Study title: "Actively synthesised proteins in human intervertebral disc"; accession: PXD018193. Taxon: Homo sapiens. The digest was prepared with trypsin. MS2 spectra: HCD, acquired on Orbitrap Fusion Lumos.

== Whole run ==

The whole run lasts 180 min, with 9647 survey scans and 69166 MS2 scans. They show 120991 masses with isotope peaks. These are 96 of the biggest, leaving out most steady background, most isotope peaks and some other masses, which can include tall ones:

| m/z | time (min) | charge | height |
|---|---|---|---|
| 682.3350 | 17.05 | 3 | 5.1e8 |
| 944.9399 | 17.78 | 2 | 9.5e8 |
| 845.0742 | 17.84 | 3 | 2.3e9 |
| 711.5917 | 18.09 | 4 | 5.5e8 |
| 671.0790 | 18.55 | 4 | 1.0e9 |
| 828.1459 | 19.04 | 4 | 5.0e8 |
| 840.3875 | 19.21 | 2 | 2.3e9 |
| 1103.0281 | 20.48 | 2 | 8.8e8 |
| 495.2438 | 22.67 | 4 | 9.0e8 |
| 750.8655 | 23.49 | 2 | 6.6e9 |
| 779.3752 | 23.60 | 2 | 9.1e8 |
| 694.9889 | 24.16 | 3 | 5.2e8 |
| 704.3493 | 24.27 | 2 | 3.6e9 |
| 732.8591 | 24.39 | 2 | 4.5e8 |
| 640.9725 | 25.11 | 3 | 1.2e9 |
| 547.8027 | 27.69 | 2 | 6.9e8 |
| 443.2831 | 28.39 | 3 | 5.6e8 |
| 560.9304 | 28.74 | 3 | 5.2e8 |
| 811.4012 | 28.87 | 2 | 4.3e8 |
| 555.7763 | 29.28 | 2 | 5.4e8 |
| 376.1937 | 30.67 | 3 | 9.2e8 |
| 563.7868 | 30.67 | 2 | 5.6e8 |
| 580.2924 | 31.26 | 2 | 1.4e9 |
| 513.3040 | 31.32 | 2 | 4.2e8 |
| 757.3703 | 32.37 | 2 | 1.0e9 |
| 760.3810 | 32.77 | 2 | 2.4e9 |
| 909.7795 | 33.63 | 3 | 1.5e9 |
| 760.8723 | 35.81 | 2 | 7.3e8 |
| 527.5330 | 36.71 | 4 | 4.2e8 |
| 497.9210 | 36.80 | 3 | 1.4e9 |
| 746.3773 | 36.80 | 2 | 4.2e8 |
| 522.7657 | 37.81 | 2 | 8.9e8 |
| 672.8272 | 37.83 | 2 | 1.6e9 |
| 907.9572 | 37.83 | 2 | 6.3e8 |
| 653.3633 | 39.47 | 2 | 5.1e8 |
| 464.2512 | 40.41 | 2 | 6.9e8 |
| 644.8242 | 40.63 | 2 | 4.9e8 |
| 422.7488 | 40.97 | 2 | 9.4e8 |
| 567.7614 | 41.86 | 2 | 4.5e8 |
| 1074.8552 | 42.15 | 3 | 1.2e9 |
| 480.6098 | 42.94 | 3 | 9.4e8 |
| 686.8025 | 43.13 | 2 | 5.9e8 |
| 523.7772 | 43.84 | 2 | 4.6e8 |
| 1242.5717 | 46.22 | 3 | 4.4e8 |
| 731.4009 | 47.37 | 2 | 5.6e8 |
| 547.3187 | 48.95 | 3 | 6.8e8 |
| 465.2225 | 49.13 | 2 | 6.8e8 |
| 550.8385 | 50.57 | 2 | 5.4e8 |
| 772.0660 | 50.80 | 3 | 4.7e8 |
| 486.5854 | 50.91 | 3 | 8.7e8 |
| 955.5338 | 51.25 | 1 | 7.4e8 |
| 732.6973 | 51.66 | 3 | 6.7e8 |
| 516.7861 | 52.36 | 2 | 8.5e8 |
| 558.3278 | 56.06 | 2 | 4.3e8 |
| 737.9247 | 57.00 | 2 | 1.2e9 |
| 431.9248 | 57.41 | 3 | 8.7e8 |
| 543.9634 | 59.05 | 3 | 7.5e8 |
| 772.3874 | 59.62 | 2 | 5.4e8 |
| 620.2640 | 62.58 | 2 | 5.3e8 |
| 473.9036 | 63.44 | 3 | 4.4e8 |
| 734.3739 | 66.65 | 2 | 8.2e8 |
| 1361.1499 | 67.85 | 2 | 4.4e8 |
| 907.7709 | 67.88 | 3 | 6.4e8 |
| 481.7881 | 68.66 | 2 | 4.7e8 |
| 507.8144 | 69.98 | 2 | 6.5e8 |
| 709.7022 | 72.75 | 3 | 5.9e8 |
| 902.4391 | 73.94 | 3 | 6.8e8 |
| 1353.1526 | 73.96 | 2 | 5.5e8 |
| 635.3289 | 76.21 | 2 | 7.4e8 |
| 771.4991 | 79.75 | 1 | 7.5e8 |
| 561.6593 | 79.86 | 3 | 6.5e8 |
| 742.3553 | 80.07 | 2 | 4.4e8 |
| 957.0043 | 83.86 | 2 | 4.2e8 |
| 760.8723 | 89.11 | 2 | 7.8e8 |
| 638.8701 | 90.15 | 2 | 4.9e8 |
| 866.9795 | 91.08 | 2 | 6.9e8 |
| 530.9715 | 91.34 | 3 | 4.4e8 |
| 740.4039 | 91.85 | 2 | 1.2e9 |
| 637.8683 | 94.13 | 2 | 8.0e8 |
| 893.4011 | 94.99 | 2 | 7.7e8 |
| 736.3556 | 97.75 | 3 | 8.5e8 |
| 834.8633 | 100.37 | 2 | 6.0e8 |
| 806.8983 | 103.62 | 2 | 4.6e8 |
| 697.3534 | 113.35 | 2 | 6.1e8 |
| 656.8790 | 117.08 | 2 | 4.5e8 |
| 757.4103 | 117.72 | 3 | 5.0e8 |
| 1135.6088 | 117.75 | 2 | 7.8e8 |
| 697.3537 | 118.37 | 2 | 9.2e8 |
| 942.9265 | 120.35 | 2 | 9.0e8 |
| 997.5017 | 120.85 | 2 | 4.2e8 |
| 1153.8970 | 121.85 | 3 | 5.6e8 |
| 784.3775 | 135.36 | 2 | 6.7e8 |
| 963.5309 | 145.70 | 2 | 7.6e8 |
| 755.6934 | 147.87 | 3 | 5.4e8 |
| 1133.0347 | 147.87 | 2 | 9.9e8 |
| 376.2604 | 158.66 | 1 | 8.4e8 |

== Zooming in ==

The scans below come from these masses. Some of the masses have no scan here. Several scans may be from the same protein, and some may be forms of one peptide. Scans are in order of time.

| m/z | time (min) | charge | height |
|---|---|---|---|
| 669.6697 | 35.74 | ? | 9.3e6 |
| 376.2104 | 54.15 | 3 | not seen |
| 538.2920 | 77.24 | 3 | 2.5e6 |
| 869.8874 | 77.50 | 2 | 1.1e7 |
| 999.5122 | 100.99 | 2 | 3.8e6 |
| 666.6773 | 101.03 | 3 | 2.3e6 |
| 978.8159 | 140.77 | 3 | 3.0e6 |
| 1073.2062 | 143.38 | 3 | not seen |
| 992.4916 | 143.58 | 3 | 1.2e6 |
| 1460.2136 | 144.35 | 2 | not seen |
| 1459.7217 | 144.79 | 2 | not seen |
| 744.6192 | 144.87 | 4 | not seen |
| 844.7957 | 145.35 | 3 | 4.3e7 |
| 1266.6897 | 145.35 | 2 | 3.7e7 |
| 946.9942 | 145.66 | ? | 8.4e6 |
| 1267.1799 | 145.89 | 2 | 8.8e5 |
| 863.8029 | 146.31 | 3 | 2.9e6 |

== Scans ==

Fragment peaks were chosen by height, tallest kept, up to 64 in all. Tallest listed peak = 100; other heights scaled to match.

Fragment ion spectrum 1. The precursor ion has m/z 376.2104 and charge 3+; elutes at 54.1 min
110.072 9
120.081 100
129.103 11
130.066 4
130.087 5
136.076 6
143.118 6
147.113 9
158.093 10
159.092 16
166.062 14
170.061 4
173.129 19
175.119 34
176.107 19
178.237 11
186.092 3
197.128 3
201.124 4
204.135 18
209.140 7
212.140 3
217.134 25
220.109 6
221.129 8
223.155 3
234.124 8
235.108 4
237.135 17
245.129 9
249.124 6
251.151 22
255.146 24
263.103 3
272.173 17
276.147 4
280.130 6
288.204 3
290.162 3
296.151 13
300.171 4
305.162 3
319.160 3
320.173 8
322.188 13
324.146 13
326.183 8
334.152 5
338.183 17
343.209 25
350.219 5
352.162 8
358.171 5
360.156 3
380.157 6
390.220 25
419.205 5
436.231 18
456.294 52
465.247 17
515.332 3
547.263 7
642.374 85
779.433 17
Best hit: FTVHWIAPR 0.99
Fragment matches:
110.072 → immonium H
120.081 → immonium F
158.093 → y1-NH3
159.092 → immonium W
173.129 → int. TV-CO
175.119 → y1
201.124 → int. TV
209.140 → int. VH-CO
221.129 → a2
234.124 → b4-H2O++
237.135 → int. VH
249.124 → b2
255.146 → y2-NH3
272.173 → y2
296.151 → int. HW-CO
300.171 → int. WI
320.173 → int. TVH-H2O
324.146 → int. HW
326.183 → y3-NH3
338.183 → int. TVH
343.209 → y3
390.220 → y6++
456.294 → y4
642.374 → y5
779.433 → y6

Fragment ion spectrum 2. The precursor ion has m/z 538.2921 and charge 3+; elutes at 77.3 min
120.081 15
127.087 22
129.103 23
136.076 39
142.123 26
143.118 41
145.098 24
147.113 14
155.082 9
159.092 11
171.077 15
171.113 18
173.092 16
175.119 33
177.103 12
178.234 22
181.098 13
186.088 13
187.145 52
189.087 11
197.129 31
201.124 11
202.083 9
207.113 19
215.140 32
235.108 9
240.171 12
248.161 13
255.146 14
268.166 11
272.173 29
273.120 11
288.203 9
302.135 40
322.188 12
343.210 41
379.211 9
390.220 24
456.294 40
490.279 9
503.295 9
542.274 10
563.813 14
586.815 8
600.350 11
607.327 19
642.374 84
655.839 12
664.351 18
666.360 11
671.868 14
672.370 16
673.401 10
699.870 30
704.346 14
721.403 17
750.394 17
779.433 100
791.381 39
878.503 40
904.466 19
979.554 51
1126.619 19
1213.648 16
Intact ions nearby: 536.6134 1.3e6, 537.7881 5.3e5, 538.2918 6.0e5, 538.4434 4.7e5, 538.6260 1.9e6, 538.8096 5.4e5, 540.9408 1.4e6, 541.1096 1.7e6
Against scan 1, the neutral mass is about 486.25 Da heavier. Shared peaks include scan 1's y1, y2, y3, y4, y5, y6 and y6++.
Best hit: ITANSFTVHWIAPR 0.99
Fragment matches:
120.081 → immonium F
145.098 → int. TA-CO
155.082 → int. TA-H2O
159.092 → immonium W
173.092 → int. TA
175.119 → y1
186.088 → int. AN
187.145 → a2
197.129 → b2-H2O
201.124 → int. TV
202.083 → int. NS
207.113 → int. SF-CO
215.140 → b2
235.108 → int. SF
255.146 → y2-NH3
268.166 → b3-H2O
272.173 → y2
273.120 → int. ANS
343.210 → y3
390.220 → y6++
456.294 → y4
490.279 → y8++
563.813 → y9++
607.327 → y10++
642.374 → y5
655.839 → y11-NH3++
664.351 → y11++
699.870 → y12++
750.394 → y13++
779.433 → y6
878.503 → y7
979.554 → y8
1126.619 → y9
1213.648 → y10

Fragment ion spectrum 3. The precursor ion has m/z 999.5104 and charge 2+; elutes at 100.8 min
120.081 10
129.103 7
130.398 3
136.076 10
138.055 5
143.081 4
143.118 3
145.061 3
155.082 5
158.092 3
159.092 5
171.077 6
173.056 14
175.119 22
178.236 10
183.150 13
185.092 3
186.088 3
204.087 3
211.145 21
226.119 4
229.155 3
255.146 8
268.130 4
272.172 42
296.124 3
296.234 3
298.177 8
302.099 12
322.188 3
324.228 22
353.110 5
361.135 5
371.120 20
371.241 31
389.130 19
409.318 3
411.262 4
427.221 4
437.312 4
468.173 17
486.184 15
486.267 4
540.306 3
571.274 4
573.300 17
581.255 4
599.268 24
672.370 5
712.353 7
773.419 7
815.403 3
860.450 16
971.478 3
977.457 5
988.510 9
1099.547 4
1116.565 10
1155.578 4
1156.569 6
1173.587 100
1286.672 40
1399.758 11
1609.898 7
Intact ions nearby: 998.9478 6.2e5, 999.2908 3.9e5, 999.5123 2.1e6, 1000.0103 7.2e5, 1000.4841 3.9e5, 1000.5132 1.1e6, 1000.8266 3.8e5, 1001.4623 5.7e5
Best hit: [Carbamyl]-EESPLLIGQQSTVSDVPR 0.90
Fragment matches:
145.061 → a1
158.092 → y1-NH3
173.056 → b1
175.119 → y1
183.150 → int. PL-CO
185.092 → int. SP
186.088 → int. GQ
211.145 → int. PL
255.146 → y2-NH3
272.172 → y2
298.177 → int. SPL
302.099 → b2
324.228 → int. PLL
361.135 → a3
371.120 → b3-H2O
371.241 → y3
389.130 → b3
411.262 → int. SPLL
427.221 → int. ESPL
437.312 → int. PLLI
468.173 → b4-H2O
486.184 → b4
486.267 → y4
571.274 → a5
573.300 → y5
581.255 → b5-H2O
599.268 → b5
672.370 → y6
712.353 → b6
773.419 → y7
860.450 → y8
971.478 → y9-NH3
988.510 → y9
1099.547 → y10-NH3
1116.565 → y10
1155.578 → y11-H2O
1156.569 → y11-NH3
1173.587 → y11
1286.672 → y12
1399.758 → y13
1609.898 → y15

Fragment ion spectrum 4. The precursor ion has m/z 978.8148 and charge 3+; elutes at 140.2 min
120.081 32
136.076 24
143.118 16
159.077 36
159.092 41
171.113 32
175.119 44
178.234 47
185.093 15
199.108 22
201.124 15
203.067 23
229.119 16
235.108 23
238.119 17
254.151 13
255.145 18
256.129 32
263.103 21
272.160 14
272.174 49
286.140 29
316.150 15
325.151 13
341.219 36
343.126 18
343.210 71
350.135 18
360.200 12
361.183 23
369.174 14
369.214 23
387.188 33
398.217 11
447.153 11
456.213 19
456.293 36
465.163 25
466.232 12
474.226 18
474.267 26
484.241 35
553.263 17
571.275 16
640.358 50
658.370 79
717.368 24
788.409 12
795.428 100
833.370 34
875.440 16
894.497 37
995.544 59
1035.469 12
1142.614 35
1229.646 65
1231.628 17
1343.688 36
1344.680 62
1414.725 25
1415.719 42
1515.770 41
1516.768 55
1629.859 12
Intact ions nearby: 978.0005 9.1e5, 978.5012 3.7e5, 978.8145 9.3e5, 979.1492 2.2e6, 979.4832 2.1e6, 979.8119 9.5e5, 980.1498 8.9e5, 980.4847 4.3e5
Against scan 2, the neutral mass is about 1321.57 Da heavier. The peaks in common include that scan's y1, y2, y3 and y4.
Best hit: TGLDSPTGIDFSDITANSFTVHW[Oxidation]IAPR 0.90
Fragment matches:
120.081 → immonium F
143.118 → int. GL-CO
159.077 → b2
159.092 → immonium W
171.113 → int. GL
175.119 → y1
185.093 → int. SP
199.108 → int. PT
201.124 → int. TV
203.067 → int. DS
229.119 → int. LD
235.108 → int. FS
238.119 → int. PTG-H2O
254.151 → b3-H2O
255.145 → y2-NH3
256.129 → int. PTG
263.103 → int. DF
272.160 → b3
272.174 → y2
286.140 → int. GLD
316.150 → int. LDS
343.210 → y3
350.135 → int. DFS
369.174 → b4-H2O
369.214 → int. PTGI
387.188 → b4
398.217 → y6++
456.213 → b5-H2O
456.293 → y4
465.163 → int. DFSD
484.241 → int. PTGID
553.263 → b6-H2O
571.275 → b6
658.370 → y5
795.428 → y6
894.497 → y7
995.544 → y8
1142.614 → y9
1229.646 → y10
1343.688 → y11
1414.725 → y12
1415.719 → y12 13C
1515.770 → y13
1516.768 → y13 13C

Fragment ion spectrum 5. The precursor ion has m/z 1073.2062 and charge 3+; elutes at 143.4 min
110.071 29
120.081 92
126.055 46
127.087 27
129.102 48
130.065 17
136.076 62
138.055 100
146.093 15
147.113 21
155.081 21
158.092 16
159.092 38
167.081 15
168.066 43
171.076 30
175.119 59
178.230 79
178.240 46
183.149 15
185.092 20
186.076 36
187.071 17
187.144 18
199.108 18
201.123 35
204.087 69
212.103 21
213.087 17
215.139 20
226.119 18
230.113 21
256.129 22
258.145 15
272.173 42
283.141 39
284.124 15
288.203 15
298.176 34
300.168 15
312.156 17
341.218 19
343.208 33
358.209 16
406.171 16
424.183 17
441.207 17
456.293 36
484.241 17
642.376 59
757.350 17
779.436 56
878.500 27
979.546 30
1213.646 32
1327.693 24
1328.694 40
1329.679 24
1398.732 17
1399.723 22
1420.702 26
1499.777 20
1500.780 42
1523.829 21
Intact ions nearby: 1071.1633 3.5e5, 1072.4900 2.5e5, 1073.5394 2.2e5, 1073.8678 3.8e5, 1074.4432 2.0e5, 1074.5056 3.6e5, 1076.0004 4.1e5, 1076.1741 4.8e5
Best hit: [Carbamyl]-QKTGLDSPTGIDFSDITANSFTVHWIAPR 0.35
Fragment matches:
110.071 → immonium H
120.081 → immonium F
158.092 → y1-NH3
159.092 → immonium W
175.119 → y1
256.129 → int. PTG
272.173 → y2
283.141 → b2-NH3
300.168 → b2
343.208 → y3
441.207 → b4-NH3
456.293 → y4
484.241 → int. PTGID
642.376 → y5
779.436 → y6
878.500 → y7
979.546 → y8
1213.646 → y10
1327.693 → y11
1398.732 → y12
1399.723 → y12 13C
1499.777 → y13

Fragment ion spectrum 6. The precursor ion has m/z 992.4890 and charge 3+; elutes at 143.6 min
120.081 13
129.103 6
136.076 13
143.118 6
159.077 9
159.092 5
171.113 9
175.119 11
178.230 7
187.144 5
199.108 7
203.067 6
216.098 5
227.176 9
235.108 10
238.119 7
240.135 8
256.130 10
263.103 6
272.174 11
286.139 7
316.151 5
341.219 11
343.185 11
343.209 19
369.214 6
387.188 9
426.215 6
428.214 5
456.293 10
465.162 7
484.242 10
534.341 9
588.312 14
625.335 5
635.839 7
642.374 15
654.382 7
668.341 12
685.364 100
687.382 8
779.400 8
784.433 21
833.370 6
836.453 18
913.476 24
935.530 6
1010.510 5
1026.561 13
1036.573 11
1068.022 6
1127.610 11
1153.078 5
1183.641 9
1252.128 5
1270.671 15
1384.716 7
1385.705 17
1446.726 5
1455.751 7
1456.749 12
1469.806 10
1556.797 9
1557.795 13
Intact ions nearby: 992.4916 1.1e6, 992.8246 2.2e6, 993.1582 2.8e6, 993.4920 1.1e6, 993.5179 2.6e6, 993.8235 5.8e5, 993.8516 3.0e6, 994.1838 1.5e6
Relative to scan 4, the neutral mass is about 41.02 Da heavier. The peaks in common include scan 4's b2, b4, y1, y2, y3 and y4. Shifted by that mass: scan 4's y6 to 836.453, y7 to 935.530, y8 to 1036.573, y9 to 1183.641, y10 to 1270.671.
Best hit: TGLDSPTGIDFSDITANSFTVH[Carbamidomethyl]WIAPR 0.90
Fragment matches:
120.081 → immonium F
159.077 → b2
159.092 → immonium W
175.119 → y1
238.119 → int. PTG-H2O
256.130 → int. PTG
272.174 → y2
286.139 → int. GLD
316.151 → int. LDS
343.209 → y3
369.214 → int. PTGI
387.188 → b4
456.293 → y4
465.162 → int. DFSD
484.242 → int. PTGID
635.839 → y10++
642.374 → y5
836.453 → y6
935.530 → y7
1036.573 → y8
1183.641 → y9
1270.671 → y10
1384.716 → y11
1455.751 → y12
1456.749 → y12 13C
1556.797 → y13
1557.795 → y13 13C

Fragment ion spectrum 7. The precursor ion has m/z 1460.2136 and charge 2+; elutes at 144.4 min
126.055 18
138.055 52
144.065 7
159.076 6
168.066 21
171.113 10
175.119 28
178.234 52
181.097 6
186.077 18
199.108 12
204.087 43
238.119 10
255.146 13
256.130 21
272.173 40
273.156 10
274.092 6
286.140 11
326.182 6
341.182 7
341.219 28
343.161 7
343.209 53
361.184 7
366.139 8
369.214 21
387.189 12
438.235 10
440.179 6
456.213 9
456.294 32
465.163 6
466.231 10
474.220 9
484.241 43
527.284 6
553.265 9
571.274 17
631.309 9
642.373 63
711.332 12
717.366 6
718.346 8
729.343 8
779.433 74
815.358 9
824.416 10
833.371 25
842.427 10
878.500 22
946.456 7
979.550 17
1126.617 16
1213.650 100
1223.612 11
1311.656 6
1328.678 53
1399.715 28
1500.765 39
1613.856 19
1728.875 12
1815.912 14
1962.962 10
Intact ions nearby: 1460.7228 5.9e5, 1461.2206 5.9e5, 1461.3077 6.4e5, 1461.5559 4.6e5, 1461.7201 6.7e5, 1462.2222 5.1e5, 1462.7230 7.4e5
Relative to scan 6, the neutral mass is about 56.03 Da lighter. The peaks in common include scan 6's b2, b4, y1, y2, y3, y4 and y5. Shifted by that mass: scan 6's y11 to 1328.678, y12 to 1399.715, y13 to 1500.765.
Best hit: TGLDSPTGIDFSDITAN[Deamidated]SFTVHWIAPR 0.99
Fragment matches:
159.076 → b2
171.113 → int. GL
175.119 → y1
181.097 → int. PT-H2O
199.108 → int. PT
238.119 → int. PTG-H2O
255.146 → y2-NH3
256.130 → int. PTG
272.173 → y2
286.140 → int. GLD
326.182 → y3-NH3
343.161 → int. SPTG
343.209 → y3
369.214 → int. PTGI
387.189 → b4
456.213 → b5-H2O
456.294 → y4
465.163 → int. DFSD
474.220 → b5
484.241 → int. PTGID
553.265 → b6-H2O
571.274 → b6
631.309 → int. PTGIDF
642.373 → y5
711.332 → b8-H2O
729.343 → b8
779.433 → y6
824.416 → b9-H2O
842.427 → b9
878.500 → y7
979.550 → y8
1126.617 → y9
1213.650 → y10
1223.612 → y22++
1311.656 → y11-NH3
1328.678 → y11
1399.715 → y12
1500.765 → y13
1613.856 → y14
1728.875 → y15
1815.912 → y16
1962.962 → y17

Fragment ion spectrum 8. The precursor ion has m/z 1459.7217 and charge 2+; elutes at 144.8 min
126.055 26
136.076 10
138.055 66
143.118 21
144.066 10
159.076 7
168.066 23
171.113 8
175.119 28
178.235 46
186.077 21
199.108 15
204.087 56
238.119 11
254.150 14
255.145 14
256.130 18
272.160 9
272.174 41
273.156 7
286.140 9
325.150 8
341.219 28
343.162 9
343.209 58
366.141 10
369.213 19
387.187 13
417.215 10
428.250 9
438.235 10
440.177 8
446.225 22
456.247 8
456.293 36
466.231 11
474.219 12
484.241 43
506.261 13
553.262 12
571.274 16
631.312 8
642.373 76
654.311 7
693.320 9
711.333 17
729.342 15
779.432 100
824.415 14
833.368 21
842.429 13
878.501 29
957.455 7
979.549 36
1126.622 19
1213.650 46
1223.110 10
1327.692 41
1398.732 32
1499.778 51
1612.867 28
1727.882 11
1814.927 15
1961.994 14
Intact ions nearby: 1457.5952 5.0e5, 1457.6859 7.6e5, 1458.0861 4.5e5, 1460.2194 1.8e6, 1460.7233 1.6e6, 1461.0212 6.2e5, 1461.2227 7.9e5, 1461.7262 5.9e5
Compared with scan 6, the neutral mass is about 57.02 Da lighter. Shared peaks include scan 6's b2, b4, y1, y2, y3, y4 and y5. Shifted by that mass: that scan's y6 to 779.432, y7 to 878.501, y8 to 979.549, y9 to 1126.622, y10 to 1213.650.
Best hit: TGLDSPTGIDFSDITANSFTVHWIAPR 0.99
Fragment matches:
143.118 → int. GL-CO
159.076 → b2
171.113 → int. GL
175.119 → y1
199.108 → int. PT
238.119 → int. PTG-H2O
254.150 → b3-H2O
255.145 → y2-NH3
256.130 → int. PTG
272.160 → b3
272.174 → y2
286.140 → int. GLD
343.162 → int. SPTG
343.209 → y3
369.213 → int. PTGI
387.187 → b4
446.225 → a5
456.293 → y4
474.219 → b5
484.241 → int. PTGID
553.262 → b6-H2O
571.274 → b6
631.312 → int. PTGIDF
642.373 → y5
654.311 → b7-H2O
711.333 → b8-H2O
729.342 → b8
779.432 → y6
824.415 → b9-H2O
842.429 → b9
878.501 → y7
957.455 → b10
979.549 → y8
1126.622 → y9
1213.650 → y10
1223.110 → y22++
1327.692 → y11
1398.732 → y12
1499.778 → y13
1612.867 → y14
1727.882 → y15
1814.927 → y16
1961.994 → y17

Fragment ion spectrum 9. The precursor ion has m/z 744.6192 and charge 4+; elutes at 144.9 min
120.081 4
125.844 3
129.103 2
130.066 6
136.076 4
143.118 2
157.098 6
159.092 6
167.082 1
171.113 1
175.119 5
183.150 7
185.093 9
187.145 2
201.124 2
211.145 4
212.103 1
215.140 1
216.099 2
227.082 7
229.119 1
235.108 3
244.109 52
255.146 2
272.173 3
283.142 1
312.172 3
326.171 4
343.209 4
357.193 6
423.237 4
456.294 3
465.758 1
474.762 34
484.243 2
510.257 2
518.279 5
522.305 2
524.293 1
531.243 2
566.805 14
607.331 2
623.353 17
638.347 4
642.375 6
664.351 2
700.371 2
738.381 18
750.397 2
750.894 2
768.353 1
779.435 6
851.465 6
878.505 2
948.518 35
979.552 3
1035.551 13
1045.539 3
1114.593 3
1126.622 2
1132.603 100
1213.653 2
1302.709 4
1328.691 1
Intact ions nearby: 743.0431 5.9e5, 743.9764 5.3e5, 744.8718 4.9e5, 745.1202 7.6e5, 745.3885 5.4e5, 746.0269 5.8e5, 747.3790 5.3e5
Best hit: [Carbamidomethyl]-TGLDSPTGIDFSDITANSFTVHWIAPR 0.35
Fragment matches:
120.081 → immonium F
159.092 → immonium W
175.119 → y1
216.099 → b2
255.146 → y2-NH3
272.173 → y2
343.209 → y3
456.294 → y4
531.243 → b5
607.331 → y10++
642.375 → y5
664.351 → y11++
750.397 → y13++
750.894 → y13++ 13C
768.353 → b8-H2O
779.435 → y6
878.505 → y7
979.552 → y8
1126.622 → y9
1213.653 → y10

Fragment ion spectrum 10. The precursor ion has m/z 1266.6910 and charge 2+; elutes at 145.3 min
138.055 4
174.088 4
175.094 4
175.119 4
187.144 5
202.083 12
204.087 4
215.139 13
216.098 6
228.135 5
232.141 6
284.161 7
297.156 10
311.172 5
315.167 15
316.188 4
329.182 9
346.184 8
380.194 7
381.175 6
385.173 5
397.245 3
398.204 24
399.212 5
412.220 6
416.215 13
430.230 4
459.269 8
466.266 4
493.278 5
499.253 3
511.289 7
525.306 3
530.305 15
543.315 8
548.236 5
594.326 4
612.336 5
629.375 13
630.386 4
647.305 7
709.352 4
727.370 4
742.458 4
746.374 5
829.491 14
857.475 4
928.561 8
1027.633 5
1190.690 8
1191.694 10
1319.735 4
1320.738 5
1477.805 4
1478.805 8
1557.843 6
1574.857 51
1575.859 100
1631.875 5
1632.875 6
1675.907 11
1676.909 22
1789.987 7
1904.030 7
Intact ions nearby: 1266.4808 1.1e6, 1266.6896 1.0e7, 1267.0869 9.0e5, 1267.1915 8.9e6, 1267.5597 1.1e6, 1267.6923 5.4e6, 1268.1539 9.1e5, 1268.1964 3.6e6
Best hit: NSITLTNLTPGTEYVVSIVALNGR 0.99
Fragment matches:
174.088 → a2
175.119 → y1
187.144 → int. IT-CO
202.083 → b2
215.139 → int. IT
216.098 → int. TN
228.135 → int. NL
232.141 → y2
297.156 → b3-H2O
311.172 → int. LTN-H2O
315.167 → b3
316.188 → int. TLT
329.182 → int. LTN
346.184 → y3
385.173 → int. PGTE
398.204 → b4-H2O
416.215 → b4
430.230 → int. TLTN
459.269 → y4
511.289 → b5-H2O
530.305 → y5
548.236 → int. PGTEY
612.336 → b6-H2O
629.375 → y6
647.305 → int. PGTEYV
727.370 → b7-NH3
742.458 → y7
829.491 → y8
857.475 → b8
928.561 → y9
1027.633 → y10
1190.690 → y11
1191.694 → y11 13C
1319.735 → y12
1320.738 → y12 13C
1477.805 → y14
1557.843 → y15-NH3
1574.857 → y15
1675.907 → y16

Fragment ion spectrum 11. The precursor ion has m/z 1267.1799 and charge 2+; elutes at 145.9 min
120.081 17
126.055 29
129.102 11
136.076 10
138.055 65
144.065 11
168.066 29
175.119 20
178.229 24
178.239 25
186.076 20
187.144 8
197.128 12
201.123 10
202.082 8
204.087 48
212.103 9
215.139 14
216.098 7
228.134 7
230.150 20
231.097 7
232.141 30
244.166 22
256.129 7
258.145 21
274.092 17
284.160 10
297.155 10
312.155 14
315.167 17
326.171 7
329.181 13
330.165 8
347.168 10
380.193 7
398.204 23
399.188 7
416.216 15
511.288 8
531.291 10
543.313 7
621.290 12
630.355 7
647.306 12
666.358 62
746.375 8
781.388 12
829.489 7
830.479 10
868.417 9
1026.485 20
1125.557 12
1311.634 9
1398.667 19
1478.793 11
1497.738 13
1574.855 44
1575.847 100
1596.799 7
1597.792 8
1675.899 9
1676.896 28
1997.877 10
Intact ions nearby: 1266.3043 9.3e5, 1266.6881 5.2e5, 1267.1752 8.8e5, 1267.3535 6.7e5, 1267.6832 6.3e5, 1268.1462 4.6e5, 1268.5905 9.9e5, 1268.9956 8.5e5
Against scan 10, this peptide measures about 0.98 Da heavier. Shared peaks include scan 10's b2, b3, b4, y1 and y2. Moved by the same mass: scan 10's y3 to 347.168, y5 to 531.291, y8 to 830.479, y14 to 1478.793, y15 to 1575.847.
Best hit: NSITLTNLTPGTEYVVSIVALN[Deamidated]GR 0.98
Fragment matches:
136.076 → immonium Y
175.119 → y1
202.082 → b2
232.141 → y2
256.129 → int. TPG
297.155 → b3-H2O
315.167 → b3
329.181 → int. LTN
347.168 → y3
398.204 → b4-H2O
399.188 → b4-NH3
416.216 → b4
511.288 → b5-H2O
531.291 → y5
630.355 → b6
647.306 → int. PGTEYV
830.479 → y8
1478.793 → y14
1575.847 → y15
1676.896 → y16

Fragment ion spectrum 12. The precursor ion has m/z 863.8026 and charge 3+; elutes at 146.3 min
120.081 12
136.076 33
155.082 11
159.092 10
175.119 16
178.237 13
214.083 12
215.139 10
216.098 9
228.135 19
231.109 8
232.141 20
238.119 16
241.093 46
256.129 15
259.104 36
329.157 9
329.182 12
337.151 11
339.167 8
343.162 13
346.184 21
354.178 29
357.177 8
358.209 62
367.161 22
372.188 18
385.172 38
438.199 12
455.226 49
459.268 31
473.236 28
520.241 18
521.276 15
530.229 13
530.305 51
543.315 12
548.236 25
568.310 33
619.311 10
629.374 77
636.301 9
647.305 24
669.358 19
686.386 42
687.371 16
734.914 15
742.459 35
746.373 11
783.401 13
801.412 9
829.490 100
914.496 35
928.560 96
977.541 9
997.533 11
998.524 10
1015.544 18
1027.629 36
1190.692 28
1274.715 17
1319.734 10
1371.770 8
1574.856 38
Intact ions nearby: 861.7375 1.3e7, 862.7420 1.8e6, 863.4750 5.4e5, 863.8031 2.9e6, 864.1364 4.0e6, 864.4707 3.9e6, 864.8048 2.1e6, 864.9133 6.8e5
Relative to scan 10, the neutral mass is about 57.02 Da heavier. The peaks in common include that scan's y6, y7, y8, y9, y10, y11, y12 and y15. Moved by the same mass: that scan's b2 to 259.104, b3 to 372.188, b4 to 473.236, b8 to 914.496.
Best hit: [Carbamidomethyl]-NSITLTNLTPGTEYVVSIVALNGR 0.75
Fragment matches:
136.076 → immonium Y
155.082 → int. PG
175.119 → y1
215.139 → int. IT
216.098 → int. TN
228.135 → int. NL
231.109 → a2
232.141 → y2
238.119 → int. TPG-H2O
241.093 → b2-H2O
256.129 → int. TPG
259.104 → b2
329.157 → y3-NH3
329.182 → int. LTN
346.184 → y3
354.178 → b3-H2O
357.177 → int. TPGT
372.188 → b3
385.172 → int. PGTE
455.226 → b4-H2O
459.268 → y4
473.236 → b4
530.305 → y5
548.236 → int. PGTEY
568.310 → b5-H2O
629.374 → y6
647.305 → int. PGTEYV
669.358 → b6-H2O
687.371 → b6
742.459 → y7
783.401 → b7-H2O
801.412 → b7
829.490 → y8
914.496 → b8
928.560 → y9
997.533 → b9-H2O
998.524 → b9-NH3
1015.544 → b9
1027.629 → y10
1190.692 → y11
1319.734 → y12
1574.856 → y15

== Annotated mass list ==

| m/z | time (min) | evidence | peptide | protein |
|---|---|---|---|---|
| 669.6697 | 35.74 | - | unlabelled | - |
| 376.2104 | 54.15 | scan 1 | FTVHWIAPR | FN1 |
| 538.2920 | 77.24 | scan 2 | ITANSFTVHWIAPR | FN1 |
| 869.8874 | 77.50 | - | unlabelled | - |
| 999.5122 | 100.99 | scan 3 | [Carbamyl]-EESPLLIGQQSTVSDVPR | FN1 |
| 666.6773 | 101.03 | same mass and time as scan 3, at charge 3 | [Carbamyl]-EESPLLIGQQSTVSDVPR | FN1 |
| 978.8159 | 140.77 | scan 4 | TGLDSPTGIDFSDITANSFTVHW[Oxidation]IAPR | FN1 |
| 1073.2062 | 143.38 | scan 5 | [Carbamyl]-QKTGLDSPTGIDFSDITANSFTVHWIAPR (only a guess) | FN1, if the peptide is right |
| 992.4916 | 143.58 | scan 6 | TGLDSPTGIDFSDITANSFTVH[Carbamidomethyl]WIAPR | FN1 |
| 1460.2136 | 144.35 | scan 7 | TGLDSPTGIDFSDITAN[Deamidated]SFTVHWIAPR | FN1 |
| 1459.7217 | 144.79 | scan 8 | TGLDSPTGIDFSDITANSFTVHWIAPR | FN1 |
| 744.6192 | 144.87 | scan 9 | [Carbamidomethyl]-TGLDSPTGIDFSDITANSFTVHWIAPR (only a guess) | FN1, if the peptide is right |
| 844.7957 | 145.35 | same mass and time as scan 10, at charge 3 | NSITLTNLTPGTEYVVSIVALNGR | FN1 |
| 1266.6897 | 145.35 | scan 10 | NSITLTNLTPGTEYVVSIVALNGR | FN1 |
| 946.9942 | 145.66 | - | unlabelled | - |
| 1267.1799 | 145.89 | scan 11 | NSITLTNLTPGTEYVVSIVALN[Deamidated]GR | FN1 |
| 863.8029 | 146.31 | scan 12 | [Carbamidomethyl]-NSITLTNLTPGTEYVVSIVALNGR (uncertain) | FN1, if the peptide is right |

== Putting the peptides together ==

- Scans 1, 2, 3, 4, 6, 7, 8, 10 and 11: 5 peptides of Fibronectin (FN1, P02751). These scans cover residues 1447-1473 and 1502-1543 of its 2477 residues. Scans 5, 9 and 12 may belong here too.